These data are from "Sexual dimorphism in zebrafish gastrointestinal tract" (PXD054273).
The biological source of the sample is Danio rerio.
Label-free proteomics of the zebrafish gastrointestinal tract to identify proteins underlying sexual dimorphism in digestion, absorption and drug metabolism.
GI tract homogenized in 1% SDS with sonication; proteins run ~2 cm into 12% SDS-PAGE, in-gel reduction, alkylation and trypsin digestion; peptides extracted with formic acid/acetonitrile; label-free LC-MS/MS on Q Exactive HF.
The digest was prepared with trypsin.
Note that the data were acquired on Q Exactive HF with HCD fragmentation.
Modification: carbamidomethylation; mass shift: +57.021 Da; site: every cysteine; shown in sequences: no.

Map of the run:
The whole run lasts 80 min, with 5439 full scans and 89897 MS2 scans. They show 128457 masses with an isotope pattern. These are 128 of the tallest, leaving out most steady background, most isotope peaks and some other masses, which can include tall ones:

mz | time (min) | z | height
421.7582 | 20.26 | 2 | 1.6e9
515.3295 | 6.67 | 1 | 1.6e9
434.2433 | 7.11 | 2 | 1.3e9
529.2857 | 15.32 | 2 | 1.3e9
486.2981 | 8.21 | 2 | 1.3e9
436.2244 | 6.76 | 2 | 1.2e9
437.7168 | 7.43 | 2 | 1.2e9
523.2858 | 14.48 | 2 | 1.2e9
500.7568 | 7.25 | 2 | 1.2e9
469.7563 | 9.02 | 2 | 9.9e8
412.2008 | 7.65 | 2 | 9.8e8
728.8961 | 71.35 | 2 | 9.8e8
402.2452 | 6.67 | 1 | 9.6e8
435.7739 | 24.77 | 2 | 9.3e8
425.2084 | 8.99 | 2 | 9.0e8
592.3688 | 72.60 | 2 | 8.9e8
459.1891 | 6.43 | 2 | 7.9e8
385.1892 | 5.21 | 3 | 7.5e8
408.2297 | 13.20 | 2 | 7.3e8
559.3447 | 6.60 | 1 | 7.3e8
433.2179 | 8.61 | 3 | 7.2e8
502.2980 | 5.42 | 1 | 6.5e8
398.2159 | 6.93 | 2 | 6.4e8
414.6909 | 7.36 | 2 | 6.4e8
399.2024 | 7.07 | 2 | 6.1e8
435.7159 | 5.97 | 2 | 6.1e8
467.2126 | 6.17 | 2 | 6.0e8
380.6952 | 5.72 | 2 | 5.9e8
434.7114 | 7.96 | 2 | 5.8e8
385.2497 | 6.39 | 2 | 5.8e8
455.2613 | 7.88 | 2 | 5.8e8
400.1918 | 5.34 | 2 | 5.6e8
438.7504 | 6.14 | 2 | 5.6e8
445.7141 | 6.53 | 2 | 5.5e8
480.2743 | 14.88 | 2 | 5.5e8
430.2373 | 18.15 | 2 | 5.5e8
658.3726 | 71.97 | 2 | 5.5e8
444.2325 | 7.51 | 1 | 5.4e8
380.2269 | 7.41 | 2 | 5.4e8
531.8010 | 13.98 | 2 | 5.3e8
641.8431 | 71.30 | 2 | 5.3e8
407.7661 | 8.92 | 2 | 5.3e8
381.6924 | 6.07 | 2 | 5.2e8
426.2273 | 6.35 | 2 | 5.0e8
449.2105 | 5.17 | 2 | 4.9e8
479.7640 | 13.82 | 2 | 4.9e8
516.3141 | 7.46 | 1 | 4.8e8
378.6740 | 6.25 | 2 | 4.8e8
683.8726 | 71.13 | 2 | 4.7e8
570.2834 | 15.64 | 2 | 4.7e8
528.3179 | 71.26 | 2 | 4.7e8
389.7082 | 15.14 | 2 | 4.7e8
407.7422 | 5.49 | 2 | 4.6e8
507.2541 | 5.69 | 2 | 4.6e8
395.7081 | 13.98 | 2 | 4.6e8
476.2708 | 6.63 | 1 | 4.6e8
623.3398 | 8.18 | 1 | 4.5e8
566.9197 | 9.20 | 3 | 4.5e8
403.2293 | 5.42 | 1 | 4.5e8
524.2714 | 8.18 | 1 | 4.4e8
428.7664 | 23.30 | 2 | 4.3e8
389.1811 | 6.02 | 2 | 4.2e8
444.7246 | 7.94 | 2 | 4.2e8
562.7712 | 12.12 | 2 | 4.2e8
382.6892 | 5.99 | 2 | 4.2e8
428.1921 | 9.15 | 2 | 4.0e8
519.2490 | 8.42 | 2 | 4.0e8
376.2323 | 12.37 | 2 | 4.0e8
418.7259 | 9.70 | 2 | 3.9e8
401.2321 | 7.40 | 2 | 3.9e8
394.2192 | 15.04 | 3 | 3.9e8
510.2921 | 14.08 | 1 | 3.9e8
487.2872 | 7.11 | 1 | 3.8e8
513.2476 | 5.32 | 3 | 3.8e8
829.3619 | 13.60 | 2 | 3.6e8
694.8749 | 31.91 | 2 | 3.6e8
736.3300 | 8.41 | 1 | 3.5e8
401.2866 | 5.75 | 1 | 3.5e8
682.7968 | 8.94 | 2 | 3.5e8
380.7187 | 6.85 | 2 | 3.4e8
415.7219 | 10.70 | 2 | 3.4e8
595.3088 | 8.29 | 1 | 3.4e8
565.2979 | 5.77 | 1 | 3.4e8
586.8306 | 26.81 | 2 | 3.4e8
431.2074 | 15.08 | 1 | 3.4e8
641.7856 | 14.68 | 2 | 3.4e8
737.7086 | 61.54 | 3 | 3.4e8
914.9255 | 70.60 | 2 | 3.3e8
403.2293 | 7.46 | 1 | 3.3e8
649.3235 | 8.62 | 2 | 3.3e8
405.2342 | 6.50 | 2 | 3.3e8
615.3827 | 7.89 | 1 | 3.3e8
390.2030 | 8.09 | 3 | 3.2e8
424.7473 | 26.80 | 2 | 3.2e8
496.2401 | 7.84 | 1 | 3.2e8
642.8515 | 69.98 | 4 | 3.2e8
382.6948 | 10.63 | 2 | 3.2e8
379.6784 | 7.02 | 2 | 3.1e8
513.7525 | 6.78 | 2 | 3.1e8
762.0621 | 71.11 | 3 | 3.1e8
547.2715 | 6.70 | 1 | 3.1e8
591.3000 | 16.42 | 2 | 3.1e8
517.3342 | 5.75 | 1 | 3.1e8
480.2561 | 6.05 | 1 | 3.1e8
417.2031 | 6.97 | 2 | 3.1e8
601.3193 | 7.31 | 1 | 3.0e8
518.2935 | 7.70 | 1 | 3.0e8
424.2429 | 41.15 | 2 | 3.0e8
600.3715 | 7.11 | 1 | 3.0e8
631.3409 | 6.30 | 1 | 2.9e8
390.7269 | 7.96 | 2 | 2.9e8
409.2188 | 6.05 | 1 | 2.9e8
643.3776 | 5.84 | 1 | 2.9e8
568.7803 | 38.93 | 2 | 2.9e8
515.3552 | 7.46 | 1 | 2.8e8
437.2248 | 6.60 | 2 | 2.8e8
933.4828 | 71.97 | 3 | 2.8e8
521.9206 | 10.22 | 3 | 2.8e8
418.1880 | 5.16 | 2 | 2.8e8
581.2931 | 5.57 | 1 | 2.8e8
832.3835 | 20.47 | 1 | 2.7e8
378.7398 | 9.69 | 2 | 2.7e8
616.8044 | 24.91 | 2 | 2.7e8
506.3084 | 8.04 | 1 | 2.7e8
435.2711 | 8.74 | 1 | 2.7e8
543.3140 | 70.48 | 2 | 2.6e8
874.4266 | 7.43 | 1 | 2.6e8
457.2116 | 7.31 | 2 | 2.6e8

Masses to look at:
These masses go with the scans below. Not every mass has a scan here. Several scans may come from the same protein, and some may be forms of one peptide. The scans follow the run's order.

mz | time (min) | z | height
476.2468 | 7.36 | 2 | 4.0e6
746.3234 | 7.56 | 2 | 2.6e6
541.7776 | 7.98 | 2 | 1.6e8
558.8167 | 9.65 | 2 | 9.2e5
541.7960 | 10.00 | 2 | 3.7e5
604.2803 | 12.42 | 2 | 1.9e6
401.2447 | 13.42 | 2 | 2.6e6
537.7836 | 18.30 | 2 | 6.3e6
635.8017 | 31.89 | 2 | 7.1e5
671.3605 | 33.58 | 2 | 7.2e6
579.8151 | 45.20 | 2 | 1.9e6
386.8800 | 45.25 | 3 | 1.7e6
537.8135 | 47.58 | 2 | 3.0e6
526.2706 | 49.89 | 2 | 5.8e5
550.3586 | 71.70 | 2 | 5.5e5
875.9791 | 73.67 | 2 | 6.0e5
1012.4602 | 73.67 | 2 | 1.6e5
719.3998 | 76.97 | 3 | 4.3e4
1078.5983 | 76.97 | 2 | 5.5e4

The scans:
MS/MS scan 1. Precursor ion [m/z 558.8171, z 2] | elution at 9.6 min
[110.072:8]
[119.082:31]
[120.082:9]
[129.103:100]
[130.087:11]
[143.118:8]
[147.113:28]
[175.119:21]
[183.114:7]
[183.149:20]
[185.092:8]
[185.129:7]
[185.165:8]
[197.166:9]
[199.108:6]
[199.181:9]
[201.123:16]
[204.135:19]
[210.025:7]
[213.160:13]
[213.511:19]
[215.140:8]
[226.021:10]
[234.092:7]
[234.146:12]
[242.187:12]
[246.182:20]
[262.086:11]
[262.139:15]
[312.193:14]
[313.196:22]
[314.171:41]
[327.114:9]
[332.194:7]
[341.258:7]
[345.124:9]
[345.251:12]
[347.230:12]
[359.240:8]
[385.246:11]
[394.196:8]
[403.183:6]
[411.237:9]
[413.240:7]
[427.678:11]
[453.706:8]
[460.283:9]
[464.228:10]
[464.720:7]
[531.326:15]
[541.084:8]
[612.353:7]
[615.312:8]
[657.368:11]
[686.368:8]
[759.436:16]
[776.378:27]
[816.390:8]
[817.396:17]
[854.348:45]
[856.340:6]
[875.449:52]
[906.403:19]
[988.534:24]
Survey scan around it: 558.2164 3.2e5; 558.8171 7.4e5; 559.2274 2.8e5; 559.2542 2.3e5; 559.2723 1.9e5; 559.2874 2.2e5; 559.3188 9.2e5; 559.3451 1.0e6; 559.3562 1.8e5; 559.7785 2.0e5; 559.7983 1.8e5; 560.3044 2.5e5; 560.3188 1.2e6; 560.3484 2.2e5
Peptide: KLVTEDVQGK (very strong, 99%)
Annotation: y1 (147.113); y2 (204.135); y3 (332.194); y7 (776.378); y8 (875.449); y9 (988.534); b2 (242.187); b3 (341.258); b6 (686.368); y1-H2O (129.103); y1-NH3 (130.087)

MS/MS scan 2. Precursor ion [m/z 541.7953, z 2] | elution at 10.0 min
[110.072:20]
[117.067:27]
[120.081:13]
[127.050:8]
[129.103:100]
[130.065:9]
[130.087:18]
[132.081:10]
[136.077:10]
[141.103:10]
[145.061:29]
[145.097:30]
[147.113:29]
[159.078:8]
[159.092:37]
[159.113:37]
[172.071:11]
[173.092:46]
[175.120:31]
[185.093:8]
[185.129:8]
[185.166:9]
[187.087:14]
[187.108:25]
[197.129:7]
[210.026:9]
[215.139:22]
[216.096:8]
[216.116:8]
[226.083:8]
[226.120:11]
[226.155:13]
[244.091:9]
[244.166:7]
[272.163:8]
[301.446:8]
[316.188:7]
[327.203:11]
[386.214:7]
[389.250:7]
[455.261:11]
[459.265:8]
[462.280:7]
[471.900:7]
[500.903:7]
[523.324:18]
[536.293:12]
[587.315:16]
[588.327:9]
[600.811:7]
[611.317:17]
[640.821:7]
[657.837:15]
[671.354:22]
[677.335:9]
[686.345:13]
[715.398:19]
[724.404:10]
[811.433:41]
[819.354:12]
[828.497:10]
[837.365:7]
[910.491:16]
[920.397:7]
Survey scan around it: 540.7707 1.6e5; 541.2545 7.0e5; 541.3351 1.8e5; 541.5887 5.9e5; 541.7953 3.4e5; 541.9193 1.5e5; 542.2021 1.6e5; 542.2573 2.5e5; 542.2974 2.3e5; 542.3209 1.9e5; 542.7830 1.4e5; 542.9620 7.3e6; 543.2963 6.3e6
Peptide: TAVSITEHPK (very strong, 99%)
Annotation: y1 (147.113); y2 (244.166); y5 (611.317); y6 (724.404); y7 (811.433); b2 (173.092); b3 (272.163); y1-H2O (129.103); y1-NH3 (130.087); y2-H2O (226.155); a2 (145.097); imm H (110.072)

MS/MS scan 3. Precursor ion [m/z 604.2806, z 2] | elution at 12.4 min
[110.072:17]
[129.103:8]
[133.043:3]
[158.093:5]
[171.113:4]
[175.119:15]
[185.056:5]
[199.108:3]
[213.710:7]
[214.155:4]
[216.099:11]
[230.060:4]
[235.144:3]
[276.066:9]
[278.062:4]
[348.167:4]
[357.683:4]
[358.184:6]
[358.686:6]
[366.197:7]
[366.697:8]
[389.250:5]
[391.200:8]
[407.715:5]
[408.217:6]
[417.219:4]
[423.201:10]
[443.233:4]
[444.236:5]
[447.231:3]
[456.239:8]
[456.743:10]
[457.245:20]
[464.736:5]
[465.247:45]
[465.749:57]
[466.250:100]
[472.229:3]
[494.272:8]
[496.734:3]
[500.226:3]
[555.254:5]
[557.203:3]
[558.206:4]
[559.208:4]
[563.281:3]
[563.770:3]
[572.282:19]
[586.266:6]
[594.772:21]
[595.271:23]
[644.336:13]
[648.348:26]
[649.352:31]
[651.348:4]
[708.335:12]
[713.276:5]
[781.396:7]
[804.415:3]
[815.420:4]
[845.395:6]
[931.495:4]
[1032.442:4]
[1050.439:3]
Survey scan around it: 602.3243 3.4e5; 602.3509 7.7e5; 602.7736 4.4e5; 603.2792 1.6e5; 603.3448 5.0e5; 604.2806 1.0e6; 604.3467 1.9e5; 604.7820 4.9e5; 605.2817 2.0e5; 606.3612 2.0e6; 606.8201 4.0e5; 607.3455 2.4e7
Peptide: TNFHGM[+15.9949]DLTR (moderate, 70%)
Annotation: y1 (175.119); y3 (389.250); y6 (708.335); y7 (845.395); y7^2 (423.201); y8^2 (496.734); b2 (216.099); b4 (500.226); y1-NH3 (158.093); y6-CH4SO (644.336); y7-CH4SO (781.396); y7-CH4SO^2 (391.200); y8-CH4SO^2 (464.736); a4 (472.229); parent-CH4SO^2 (572.282); parent-H2O^2 (595.271); imm H (110.072)

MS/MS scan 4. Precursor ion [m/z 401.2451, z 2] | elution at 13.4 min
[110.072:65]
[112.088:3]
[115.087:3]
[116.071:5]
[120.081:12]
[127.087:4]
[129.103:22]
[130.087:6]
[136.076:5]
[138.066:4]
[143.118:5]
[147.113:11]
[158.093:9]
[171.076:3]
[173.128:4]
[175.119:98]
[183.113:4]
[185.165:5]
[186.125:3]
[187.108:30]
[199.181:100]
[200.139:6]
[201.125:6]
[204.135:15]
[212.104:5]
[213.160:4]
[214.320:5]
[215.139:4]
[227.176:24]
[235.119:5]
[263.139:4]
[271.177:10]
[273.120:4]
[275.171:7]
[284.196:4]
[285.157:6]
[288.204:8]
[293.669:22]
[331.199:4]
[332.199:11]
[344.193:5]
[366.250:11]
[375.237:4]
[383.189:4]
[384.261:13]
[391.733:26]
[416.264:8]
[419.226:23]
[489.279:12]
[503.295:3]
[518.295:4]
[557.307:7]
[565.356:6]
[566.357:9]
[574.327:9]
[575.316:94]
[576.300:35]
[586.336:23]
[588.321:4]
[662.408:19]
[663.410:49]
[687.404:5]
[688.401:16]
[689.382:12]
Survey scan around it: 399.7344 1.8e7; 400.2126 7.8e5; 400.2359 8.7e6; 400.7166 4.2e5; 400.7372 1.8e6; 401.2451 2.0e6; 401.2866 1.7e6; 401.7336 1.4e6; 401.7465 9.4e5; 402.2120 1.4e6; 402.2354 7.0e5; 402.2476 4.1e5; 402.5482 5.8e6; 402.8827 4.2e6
Peptide: LIGVSGAGK (very strong, 99%)
Annotation: y1 (147.113); y2 (204.135); y3 (275.171); y5 (419.226); y6 (518.295); y7 (575.316); y8 (688.401); b2 (227.176); b3 (284.196); y1-H2O (129.103); y1-NH3 (130.087); y2-H2O (186.125); y2-NH3 (187.108); y7-H2O (557.307); a2 (199.181); internal SGAG (273.120)

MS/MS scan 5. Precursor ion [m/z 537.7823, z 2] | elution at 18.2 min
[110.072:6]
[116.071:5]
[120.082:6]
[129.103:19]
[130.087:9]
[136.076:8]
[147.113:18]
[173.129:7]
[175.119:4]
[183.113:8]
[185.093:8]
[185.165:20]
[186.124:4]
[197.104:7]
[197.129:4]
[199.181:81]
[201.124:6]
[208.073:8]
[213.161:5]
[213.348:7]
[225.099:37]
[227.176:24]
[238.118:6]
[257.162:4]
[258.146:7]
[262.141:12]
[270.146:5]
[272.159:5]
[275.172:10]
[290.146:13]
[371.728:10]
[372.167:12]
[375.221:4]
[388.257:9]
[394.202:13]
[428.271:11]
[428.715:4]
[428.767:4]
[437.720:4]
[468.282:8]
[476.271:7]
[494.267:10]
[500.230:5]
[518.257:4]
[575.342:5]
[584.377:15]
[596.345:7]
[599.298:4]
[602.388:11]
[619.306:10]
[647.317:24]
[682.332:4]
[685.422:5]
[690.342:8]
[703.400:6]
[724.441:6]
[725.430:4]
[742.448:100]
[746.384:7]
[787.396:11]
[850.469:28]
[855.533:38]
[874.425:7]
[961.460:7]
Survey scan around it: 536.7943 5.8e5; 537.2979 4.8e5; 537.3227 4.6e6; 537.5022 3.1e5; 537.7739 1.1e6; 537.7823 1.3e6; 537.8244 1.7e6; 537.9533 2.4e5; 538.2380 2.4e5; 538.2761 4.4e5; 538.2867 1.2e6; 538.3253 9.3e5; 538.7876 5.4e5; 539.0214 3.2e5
Peptide: SHFQVTLDK (very strong, 99%)
Annotation: y1 (147.113); y2 (262.141); y3 (375.221); y4 (476.271); y5 (575.342); y6 (703.400); y7 (850.469); y8^2 (494.267); b2 (225.099); b3 (372.167); b4 (500.230); b5 (599.298); y1-H2O (129.103); y1-NH3 (130.087); b6-H2O (682.332); a2 (197.104); imm H (110.072); imm F (120.082)

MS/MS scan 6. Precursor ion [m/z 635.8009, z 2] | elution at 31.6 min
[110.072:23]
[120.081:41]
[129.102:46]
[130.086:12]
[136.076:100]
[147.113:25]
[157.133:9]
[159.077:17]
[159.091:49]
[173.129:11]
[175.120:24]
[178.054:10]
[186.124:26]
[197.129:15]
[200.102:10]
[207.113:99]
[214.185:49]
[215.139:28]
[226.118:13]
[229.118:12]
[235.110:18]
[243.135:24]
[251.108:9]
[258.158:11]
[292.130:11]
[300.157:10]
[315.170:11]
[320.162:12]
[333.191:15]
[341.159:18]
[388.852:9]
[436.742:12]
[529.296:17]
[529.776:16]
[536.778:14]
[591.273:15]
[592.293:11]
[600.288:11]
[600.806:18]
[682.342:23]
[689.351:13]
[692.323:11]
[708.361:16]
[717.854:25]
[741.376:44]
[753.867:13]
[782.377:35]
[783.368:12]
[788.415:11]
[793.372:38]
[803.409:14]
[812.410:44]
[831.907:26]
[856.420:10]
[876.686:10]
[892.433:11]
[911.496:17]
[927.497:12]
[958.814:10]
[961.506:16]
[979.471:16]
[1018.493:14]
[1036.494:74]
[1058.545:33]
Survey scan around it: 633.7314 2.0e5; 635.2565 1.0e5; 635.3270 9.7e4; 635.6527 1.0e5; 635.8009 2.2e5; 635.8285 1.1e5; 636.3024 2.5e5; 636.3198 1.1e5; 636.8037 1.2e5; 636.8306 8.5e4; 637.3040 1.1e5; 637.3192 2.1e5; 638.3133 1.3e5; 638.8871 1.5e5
Peptide: AYGSVTTEEWK (very strong, 99%)
Annotation: y1 (147.113); y2 (333.191); y4 (591.273); y5 (692.323); y6 (793.372); y7 (892.433); y8 (979.471); y9 (1036.494); y10^2 (600.288); b2 (235.110); b3 (292.130); y1-H2O (129.102); y1-NH3 (130.086); y9-H2O (1018.493); a2 (207.113); imm Y (136.076); imm W (159.091)

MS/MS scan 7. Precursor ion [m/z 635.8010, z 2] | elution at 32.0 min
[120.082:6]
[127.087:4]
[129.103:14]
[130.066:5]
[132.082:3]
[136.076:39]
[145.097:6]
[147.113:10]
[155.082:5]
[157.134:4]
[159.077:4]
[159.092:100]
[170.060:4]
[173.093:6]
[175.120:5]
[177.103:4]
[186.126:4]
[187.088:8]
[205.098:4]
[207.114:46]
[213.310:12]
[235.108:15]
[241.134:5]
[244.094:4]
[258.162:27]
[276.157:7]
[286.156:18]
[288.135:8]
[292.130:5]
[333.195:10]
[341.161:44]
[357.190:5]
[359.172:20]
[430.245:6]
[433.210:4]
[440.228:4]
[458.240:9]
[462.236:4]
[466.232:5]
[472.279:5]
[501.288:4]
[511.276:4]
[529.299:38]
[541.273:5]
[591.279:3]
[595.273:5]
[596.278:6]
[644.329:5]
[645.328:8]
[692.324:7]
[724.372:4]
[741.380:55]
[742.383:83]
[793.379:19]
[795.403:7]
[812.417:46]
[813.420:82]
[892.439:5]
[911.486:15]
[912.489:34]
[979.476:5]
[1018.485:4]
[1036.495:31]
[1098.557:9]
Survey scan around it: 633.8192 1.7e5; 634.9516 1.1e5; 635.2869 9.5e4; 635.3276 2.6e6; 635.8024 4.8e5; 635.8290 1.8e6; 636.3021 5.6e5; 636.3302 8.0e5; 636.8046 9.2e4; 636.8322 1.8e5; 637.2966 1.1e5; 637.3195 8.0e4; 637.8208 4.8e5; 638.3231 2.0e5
Same precursor as scan 6 and at about the same time. The peaks in common include that scan's y1, y2, y4, y5, y6, y7, y8 and y9.
Peptide: AYGSVTTEEWK (very strong, 99%)
Annotation: y1 (147.113); y2 (333.195); y3 (462.236); y4 (591.279); y5 (692.324); y6 (793.379); y7 (892.439); y8 (979.476); y9 (1036.495); b2 (235.108); b3 (292.130); y1-H2O (129.103); y9-H2O (1018.485); a2 (207.114); imm Y (136.076); imm W (159.092)

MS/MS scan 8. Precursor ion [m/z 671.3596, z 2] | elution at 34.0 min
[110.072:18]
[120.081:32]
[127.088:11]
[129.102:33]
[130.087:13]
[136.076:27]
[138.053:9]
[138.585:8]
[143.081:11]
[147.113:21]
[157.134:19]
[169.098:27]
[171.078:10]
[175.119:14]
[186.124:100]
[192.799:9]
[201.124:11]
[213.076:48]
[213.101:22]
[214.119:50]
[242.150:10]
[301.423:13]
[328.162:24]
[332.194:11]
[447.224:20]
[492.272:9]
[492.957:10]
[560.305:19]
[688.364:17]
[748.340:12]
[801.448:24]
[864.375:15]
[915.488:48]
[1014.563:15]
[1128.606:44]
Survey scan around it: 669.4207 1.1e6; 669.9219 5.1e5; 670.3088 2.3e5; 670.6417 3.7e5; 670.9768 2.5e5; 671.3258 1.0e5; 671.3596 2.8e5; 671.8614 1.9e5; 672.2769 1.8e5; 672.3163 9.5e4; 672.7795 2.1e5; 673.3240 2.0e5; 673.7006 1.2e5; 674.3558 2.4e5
Peptide: NVNVNLQIDNAK (very strong, 99%)
Annotation: y1 (147.113); y3 (332.194); y4 (447.224); y5 (560.305); y6 (688.364); y7 (801.448); y8 (915.488); y9 (1014.563); y10 (1128.606); b2 (214.119); b3 (328.162); y1-H2O (129.102); y1-NH3 (130.087); y2-NH3 (201.124); a2 (186.124); internal LQ (242.150)

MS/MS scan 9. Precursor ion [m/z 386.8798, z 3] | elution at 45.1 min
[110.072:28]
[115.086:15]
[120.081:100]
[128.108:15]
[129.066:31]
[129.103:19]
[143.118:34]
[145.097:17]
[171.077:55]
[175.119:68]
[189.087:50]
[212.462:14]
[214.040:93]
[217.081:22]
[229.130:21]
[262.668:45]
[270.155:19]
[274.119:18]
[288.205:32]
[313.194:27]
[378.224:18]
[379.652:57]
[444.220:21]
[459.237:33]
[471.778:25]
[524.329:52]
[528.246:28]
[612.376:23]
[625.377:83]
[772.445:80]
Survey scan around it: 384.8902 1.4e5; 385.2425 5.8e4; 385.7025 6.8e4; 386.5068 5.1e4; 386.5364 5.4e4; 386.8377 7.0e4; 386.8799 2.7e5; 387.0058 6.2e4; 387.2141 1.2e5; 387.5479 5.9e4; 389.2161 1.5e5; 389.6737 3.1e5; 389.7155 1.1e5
Peptide: TDGLFTHVLR (very strong, 99%)
Annotation: y1 (175.119); y2 (288.205); y4 (524.329); y4^2 (262.668); y5 (625.377); y5^2 (313.194); y6 (772.445); y8^2 (471.778); b2 (217.081); a2 (189.087); imm H (110.072); imm F (120.081)

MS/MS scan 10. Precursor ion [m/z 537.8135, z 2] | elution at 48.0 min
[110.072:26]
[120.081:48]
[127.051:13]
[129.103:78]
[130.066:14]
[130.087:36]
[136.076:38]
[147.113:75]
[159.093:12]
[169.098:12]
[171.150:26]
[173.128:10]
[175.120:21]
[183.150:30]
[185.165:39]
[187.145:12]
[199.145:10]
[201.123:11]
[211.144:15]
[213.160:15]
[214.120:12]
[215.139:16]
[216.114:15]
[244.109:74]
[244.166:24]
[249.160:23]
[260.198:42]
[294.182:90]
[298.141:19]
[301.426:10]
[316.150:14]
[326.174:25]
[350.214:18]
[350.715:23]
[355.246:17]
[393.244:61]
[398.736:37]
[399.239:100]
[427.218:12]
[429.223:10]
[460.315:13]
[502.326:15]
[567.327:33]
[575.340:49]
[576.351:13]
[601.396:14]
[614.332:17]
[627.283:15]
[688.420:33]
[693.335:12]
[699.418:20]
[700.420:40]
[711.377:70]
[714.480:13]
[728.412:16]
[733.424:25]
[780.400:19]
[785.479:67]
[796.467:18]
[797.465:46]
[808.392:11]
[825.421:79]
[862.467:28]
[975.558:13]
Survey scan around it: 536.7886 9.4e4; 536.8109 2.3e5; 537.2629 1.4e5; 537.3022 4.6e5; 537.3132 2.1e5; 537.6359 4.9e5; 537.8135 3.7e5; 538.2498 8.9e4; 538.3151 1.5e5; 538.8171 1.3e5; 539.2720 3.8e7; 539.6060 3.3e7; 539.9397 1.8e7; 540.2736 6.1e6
Peptide: VNM[+15.9949]LVIELK (strong, 90%)
Annotation: y1 (147.113); y2 (260.198); y4 (502.326); y5 (601.396); y6 (714.480); y8 (975.558); b2 (214.120); y1-H2O (129.103); y1-NH3 (130.087)

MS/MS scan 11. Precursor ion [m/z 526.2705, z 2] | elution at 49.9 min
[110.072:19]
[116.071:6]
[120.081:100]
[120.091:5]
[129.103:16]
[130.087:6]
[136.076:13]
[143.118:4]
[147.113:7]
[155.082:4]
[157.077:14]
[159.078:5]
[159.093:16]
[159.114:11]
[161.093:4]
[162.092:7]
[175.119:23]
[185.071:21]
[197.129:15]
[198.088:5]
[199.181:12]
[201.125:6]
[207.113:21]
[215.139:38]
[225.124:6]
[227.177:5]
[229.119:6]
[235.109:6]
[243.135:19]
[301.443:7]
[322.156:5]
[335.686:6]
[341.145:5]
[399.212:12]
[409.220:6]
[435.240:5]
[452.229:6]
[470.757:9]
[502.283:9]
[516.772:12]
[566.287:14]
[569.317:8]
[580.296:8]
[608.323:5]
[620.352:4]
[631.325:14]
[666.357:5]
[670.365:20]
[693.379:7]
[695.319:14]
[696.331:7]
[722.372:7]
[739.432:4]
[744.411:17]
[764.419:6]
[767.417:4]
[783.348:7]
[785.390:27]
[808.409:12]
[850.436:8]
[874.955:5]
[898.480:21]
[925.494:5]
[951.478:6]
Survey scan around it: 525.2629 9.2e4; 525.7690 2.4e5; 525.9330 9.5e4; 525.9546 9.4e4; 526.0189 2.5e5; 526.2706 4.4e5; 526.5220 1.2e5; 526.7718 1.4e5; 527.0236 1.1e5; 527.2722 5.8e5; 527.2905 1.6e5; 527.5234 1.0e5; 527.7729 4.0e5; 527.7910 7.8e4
Peptide: EILEMIM[+15.9949]R via the M+1 peak (very strong, 98%)
Annotation: y1 (175.119); y2 (322.156); y3 (435.240); y4 (566.287); y5 (695.319); y6 (808.409); b2 (243.135); y4-CH4SO (502.283); y5-CH4SO (631.325); y6-CH4SO (744.411); b2-H2O (225.124); a2 (215.139); parent-H2O^2 (516.772)

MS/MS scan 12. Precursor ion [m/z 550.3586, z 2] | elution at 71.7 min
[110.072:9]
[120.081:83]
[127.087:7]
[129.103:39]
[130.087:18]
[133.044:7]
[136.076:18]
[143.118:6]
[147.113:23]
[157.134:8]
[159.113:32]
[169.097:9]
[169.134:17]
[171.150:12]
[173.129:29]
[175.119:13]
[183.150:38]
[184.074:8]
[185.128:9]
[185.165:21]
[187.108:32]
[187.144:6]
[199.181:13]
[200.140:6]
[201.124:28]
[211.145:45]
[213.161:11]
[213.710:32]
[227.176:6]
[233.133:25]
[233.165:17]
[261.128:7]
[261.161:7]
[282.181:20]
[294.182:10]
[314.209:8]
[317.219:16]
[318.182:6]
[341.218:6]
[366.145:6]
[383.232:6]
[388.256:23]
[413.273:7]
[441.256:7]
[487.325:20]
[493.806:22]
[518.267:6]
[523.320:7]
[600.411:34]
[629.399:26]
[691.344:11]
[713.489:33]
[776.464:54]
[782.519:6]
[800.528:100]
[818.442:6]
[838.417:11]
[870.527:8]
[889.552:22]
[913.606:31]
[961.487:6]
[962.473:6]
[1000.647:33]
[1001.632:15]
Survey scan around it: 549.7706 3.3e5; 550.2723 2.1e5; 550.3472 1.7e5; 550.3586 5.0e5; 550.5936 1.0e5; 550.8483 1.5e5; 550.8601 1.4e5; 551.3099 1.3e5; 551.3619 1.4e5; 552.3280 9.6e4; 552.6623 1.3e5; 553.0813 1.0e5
Peptide: VSISLLVAGLK (very strong, 99%)
Annotation: y1 (147.113); y3 (317.219); y4 (388.256); y5 (487.325); y6 (600.411); y7 (713.489); y8 (800.528); y9 (913.606); y10 (1000.647); b2 (187.108); y1-H2O (129.103); y1-NH3 (130.087); y8-H2O (782.519); b2-H2O (169.097); b3-H2O (282.181); a2 (159.113); internal ISL (314.209); internal LVAG (341.218)

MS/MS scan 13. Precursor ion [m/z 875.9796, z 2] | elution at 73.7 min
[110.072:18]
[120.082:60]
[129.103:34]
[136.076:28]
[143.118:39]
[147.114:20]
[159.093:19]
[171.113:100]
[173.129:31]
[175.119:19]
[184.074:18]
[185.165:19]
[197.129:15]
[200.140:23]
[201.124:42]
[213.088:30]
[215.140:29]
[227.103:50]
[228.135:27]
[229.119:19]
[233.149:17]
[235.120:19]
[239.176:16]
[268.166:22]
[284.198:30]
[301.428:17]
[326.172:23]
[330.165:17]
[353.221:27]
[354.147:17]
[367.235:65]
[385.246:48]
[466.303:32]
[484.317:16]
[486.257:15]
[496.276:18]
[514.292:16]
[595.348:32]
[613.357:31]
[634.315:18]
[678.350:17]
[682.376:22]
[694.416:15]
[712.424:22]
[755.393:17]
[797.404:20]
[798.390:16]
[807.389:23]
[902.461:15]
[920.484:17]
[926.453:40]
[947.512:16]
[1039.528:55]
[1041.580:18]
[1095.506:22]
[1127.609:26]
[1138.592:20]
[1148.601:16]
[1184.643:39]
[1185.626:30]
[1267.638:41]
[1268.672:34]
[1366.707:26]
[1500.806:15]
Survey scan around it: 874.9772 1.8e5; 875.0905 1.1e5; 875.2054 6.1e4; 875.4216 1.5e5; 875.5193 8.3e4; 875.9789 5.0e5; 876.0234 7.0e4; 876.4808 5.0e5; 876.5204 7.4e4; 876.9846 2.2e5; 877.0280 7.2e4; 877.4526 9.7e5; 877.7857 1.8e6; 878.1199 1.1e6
Peptide: VALTVEVLEDKFSSLT (very strong, 99%)
Annotation: y2 (233.149); y6 (682.376); y7 (797.404); y8 (926.453); y9 (1039.528); y10 (1138.592); y11 (1267.638); y11^2 (634.315); y12 (1366.707); b2 (171.113); b3 (284.198); b4 (385.246); b5 (484.317); b6 (613.357); b7 (712.424); y2-H2O (215.140); b4-H2O (367.235); b5-H2O (466.303); b6-H2O (595.348); b7-H2O (694.416); b14-H2O (1500.806); a2 (143.118); internal TV-CO (173.129); internal TV (201.124); internal VE (229.119); internal TVE (330.165); internal LEDK (486.257); imm F (120.082)

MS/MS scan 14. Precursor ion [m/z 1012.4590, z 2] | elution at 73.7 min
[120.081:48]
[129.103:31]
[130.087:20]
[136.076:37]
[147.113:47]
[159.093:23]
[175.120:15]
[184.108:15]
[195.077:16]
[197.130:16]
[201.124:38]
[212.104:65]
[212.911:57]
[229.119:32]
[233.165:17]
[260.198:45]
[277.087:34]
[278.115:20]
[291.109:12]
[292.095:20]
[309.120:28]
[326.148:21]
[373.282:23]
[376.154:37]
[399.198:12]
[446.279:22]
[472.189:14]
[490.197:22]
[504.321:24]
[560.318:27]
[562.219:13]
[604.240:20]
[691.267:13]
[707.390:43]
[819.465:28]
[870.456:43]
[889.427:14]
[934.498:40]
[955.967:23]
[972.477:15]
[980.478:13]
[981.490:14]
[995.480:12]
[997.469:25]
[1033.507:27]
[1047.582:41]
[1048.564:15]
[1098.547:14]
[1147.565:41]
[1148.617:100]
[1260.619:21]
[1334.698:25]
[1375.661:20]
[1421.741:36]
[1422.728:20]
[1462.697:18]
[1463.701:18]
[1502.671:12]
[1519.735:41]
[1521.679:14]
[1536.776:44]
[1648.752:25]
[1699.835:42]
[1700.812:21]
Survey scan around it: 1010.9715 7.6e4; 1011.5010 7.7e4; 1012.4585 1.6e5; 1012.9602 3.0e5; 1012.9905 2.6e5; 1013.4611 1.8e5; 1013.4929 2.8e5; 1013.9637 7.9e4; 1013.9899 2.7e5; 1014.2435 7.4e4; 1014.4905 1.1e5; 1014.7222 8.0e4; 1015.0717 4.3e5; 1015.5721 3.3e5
Peptide: DLM[+15.9949]EGSDLNYYFNWIK (very strong, 99%)
Annotation: y1 (147.113); y2 (260.198); y3 (446.279); y4 (560.318); y5 (707.390); y6 (870.456); y7 (1033.507); y8 (1147.565); y9 (1260.619); y10 (1375.661); y11 (1462.697); y12 (1519.735); y13 (1648.752); b2 (229.119); b3 (376.154); b5 (562.219); y1-H2O (129.103); y1-NH3 (130.087); y12-NH3 (1502.671); a2 (201.124); imm F (120.081); imm Y (136.076); imm W (159.093); y11 isotope (1463.701)
Probably co-isolated: NPNYDSWTIDSDIMLIK, 2+, precursor 1012.99. Ions: b2 (212.104); b3 (326.148); y3 (373.282); y4 (504.321); b5 (604.240); b6 (691.267); y7 (819.465); y8 (934.498); y9 (1047.582); y11 (1334.698); y12 (1421.741); y14 (1699.835)

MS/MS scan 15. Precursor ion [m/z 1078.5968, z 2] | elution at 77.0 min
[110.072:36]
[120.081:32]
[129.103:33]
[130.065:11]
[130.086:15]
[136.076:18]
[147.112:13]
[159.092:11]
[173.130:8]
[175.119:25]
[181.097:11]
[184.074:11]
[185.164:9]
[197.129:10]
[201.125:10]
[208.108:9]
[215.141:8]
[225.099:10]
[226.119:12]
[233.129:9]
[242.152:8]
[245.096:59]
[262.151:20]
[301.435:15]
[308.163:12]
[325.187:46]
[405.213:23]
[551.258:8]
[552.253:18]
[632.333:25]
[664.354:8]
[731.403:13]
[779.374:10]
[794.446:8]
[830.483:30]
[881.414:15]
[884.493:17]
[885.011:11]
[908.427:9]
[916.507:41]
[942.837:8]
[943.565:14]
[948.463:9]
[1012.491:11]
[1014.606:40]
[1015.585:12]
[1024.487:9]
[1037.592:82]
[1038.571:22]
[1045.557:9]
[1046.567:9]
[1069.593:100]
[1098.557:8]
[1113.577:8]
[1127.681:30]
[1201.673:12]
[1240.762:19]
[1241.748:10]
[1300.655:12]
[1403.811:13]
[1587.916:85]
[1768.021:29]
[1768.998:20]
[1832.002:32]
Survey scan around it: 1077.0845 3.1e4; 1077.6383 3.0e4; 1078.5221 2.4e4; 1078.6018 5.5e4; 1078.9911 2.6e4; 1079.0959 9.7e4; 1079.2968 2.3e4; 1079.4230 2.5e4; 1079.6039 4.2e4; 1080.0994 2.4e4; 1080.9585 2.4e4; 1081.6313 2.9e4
Peptide: QPVPM[+15.9949]PSYLIAIVVGALESR (very strong, 99%)
Annotation: y1 (175.119); y2 (262.151); y6 (632.333); y7 (731.403); y8 (830.483); y9 (943.565); y10 (1014.606); y11 (1127.681); y12 (1240.762); y13 (1403.811); y15 (1587.916); y17 (1832.002); y17^2 (916.507); b2 (226.119); b3 (325.187); b2-H2O (208.108); b3-NH3 (308.163); b4-NH3 (405.213); b5-H2O (551.258); b5-NH3 (552.253); b9-NH3 (1012.491); parent-H2O^2 (1069.593); internal PV (197.129); internal GAL (242.152); internal PM[+15.9949] (245.096); imm Y (136.076)

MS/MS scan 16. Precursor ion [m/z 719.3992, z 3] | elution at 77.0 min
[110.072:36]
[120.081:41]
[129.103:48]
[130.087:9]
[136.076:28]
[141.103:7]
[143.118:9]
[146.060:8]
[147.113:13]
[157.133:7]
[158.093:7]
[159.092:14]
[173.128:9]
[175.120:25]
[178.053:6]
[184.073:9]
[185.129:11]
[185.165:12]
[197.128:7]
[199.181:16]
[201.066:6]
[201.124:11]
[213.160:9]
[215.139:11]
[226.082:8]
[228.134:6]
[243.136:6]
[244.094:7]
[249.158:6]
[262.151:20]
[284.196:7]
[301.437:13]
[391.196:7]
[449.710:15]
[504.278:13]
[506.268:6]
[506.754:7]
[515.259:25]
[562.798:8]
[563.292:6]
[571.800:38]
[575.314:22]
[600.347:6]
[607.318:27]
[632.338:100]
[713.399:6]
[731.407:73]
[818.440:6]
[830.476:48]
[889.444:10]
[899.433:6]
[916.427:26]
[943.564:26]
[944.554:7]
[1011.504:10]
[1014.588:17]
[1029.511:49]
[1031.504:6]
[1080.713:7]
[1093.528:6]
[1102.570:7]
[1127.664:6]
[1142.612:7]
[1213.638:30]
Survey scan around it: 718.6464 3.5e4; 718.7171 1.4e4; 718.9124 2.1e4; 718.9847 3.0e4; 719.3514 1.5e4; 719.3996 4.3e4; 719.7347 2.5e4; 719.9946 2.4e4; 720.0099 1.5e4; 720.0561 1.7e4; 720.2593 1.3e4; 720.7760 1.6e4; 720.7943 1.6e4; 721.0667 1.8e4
The same neutral mass as scan 15, in a different charge state and at about the same time. Recurring here: scan 15's y1, y2, y6, y7, y8, y9, y10 and y11.
Peptide: QPVPM[+15.9949]PSYLIAIVVGALESR (very strong, 99%)
Annotation: y1 (175.120); y2 (262.151); y3 (391.196); y4 (504.278); y5 (575.314); y6 (632.338); y7 (731.407); y8 (830.476); y9 (943.564); y10 (1014.588); y11 (1127.664); b8 (916.427); b9 (1029.511); b10 (1142.612); b11 (1213.638); y1-NH3 (158.093); b9-H2O (1011.504); parent-H2O^3 (713.399); internal IA-CO (157.133); internal IA (185.129); internal IV-CO (185.165); internal PV (197.128); internal IV (213.160); internal LE-CO (215.139); internal VGA (228.134); internal LE (243.136); internal AIV (284.196); imm Y (136.076)

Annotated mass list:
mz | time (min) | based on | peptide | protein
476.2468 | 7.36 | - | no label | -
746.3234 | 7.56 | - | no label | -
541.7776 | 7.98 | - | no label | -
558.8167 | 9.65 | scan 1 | KLVTEDVQGK | rps3a
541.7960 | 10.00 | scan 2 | TAVSITEHPK | dync1h1
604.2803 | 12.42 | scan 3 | TNFHGM[+15.9949]DLTR (uncertain) | rps3a, if the peptide is right
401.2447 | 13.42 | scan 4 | LIGVSGAGK | dync1h1
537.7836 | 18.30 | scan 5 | SHFQVTLDK | krt18a.2 (or a close relative)
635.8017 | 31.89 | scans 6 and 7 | AYGSVTTEEWK | lta4h
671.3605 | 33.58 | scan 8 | NVNVNLQIDNAK | krt18a.2 (or a close relative)
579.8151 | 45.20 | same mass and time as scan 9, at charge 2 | TDGLFTHVLR | dync1h1
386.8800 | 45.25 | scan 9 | TDGLFTHVLR | dync1h1
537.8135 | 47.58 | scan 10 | VNM[+15.9949]LVIELK | dync1h1
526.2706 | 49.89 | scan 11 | EILEMIM[+15.9949]R via the M+1 peak | krt18a.2 (or a close relative)
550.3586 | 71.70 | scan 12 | VSISLLVAGLK | dync1h1
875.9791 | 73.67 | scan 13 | VALTVEVLEDKFSSLT | lta4h
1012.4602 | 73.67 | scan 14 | DLM[+15.9949]EGSDLNYYFNWIK | atp6v1h
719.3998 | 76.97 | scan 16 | QPVPM[+15.9949]PSYLIAIVVGALESR | lta4h
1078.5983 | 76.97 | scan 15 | QPVPM[+15.9949]PSYLIAIVVGALESR | lta4h

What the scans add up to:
- Scans 2, 4, 9, 10 and 12: 5 peptides of Cytoplasmic dynein 1 heavy chain 1 isoform X2 (dync1h1, A0AC58HM80). These scans cover residues 798-808, 1395-1403, 1687-1696, 2274-2283 and 2933-2941 of its 4642 residues.
- Scans 5, 8 and 11: 3 peptides of Keratin 18a, tandem duplicate 2 (krt18a.2, F1R5D5). These scans cover residues 140-148 and 152-171 of its 423 residues.
- Scans 6, 7, 13, 15 and 16: 3 peptides of Leukotriene A(4) hydrolase (lta4h, Q6NUX4). These scans cover residues 38-53, 193-212 and 415-425 of its 611 residues.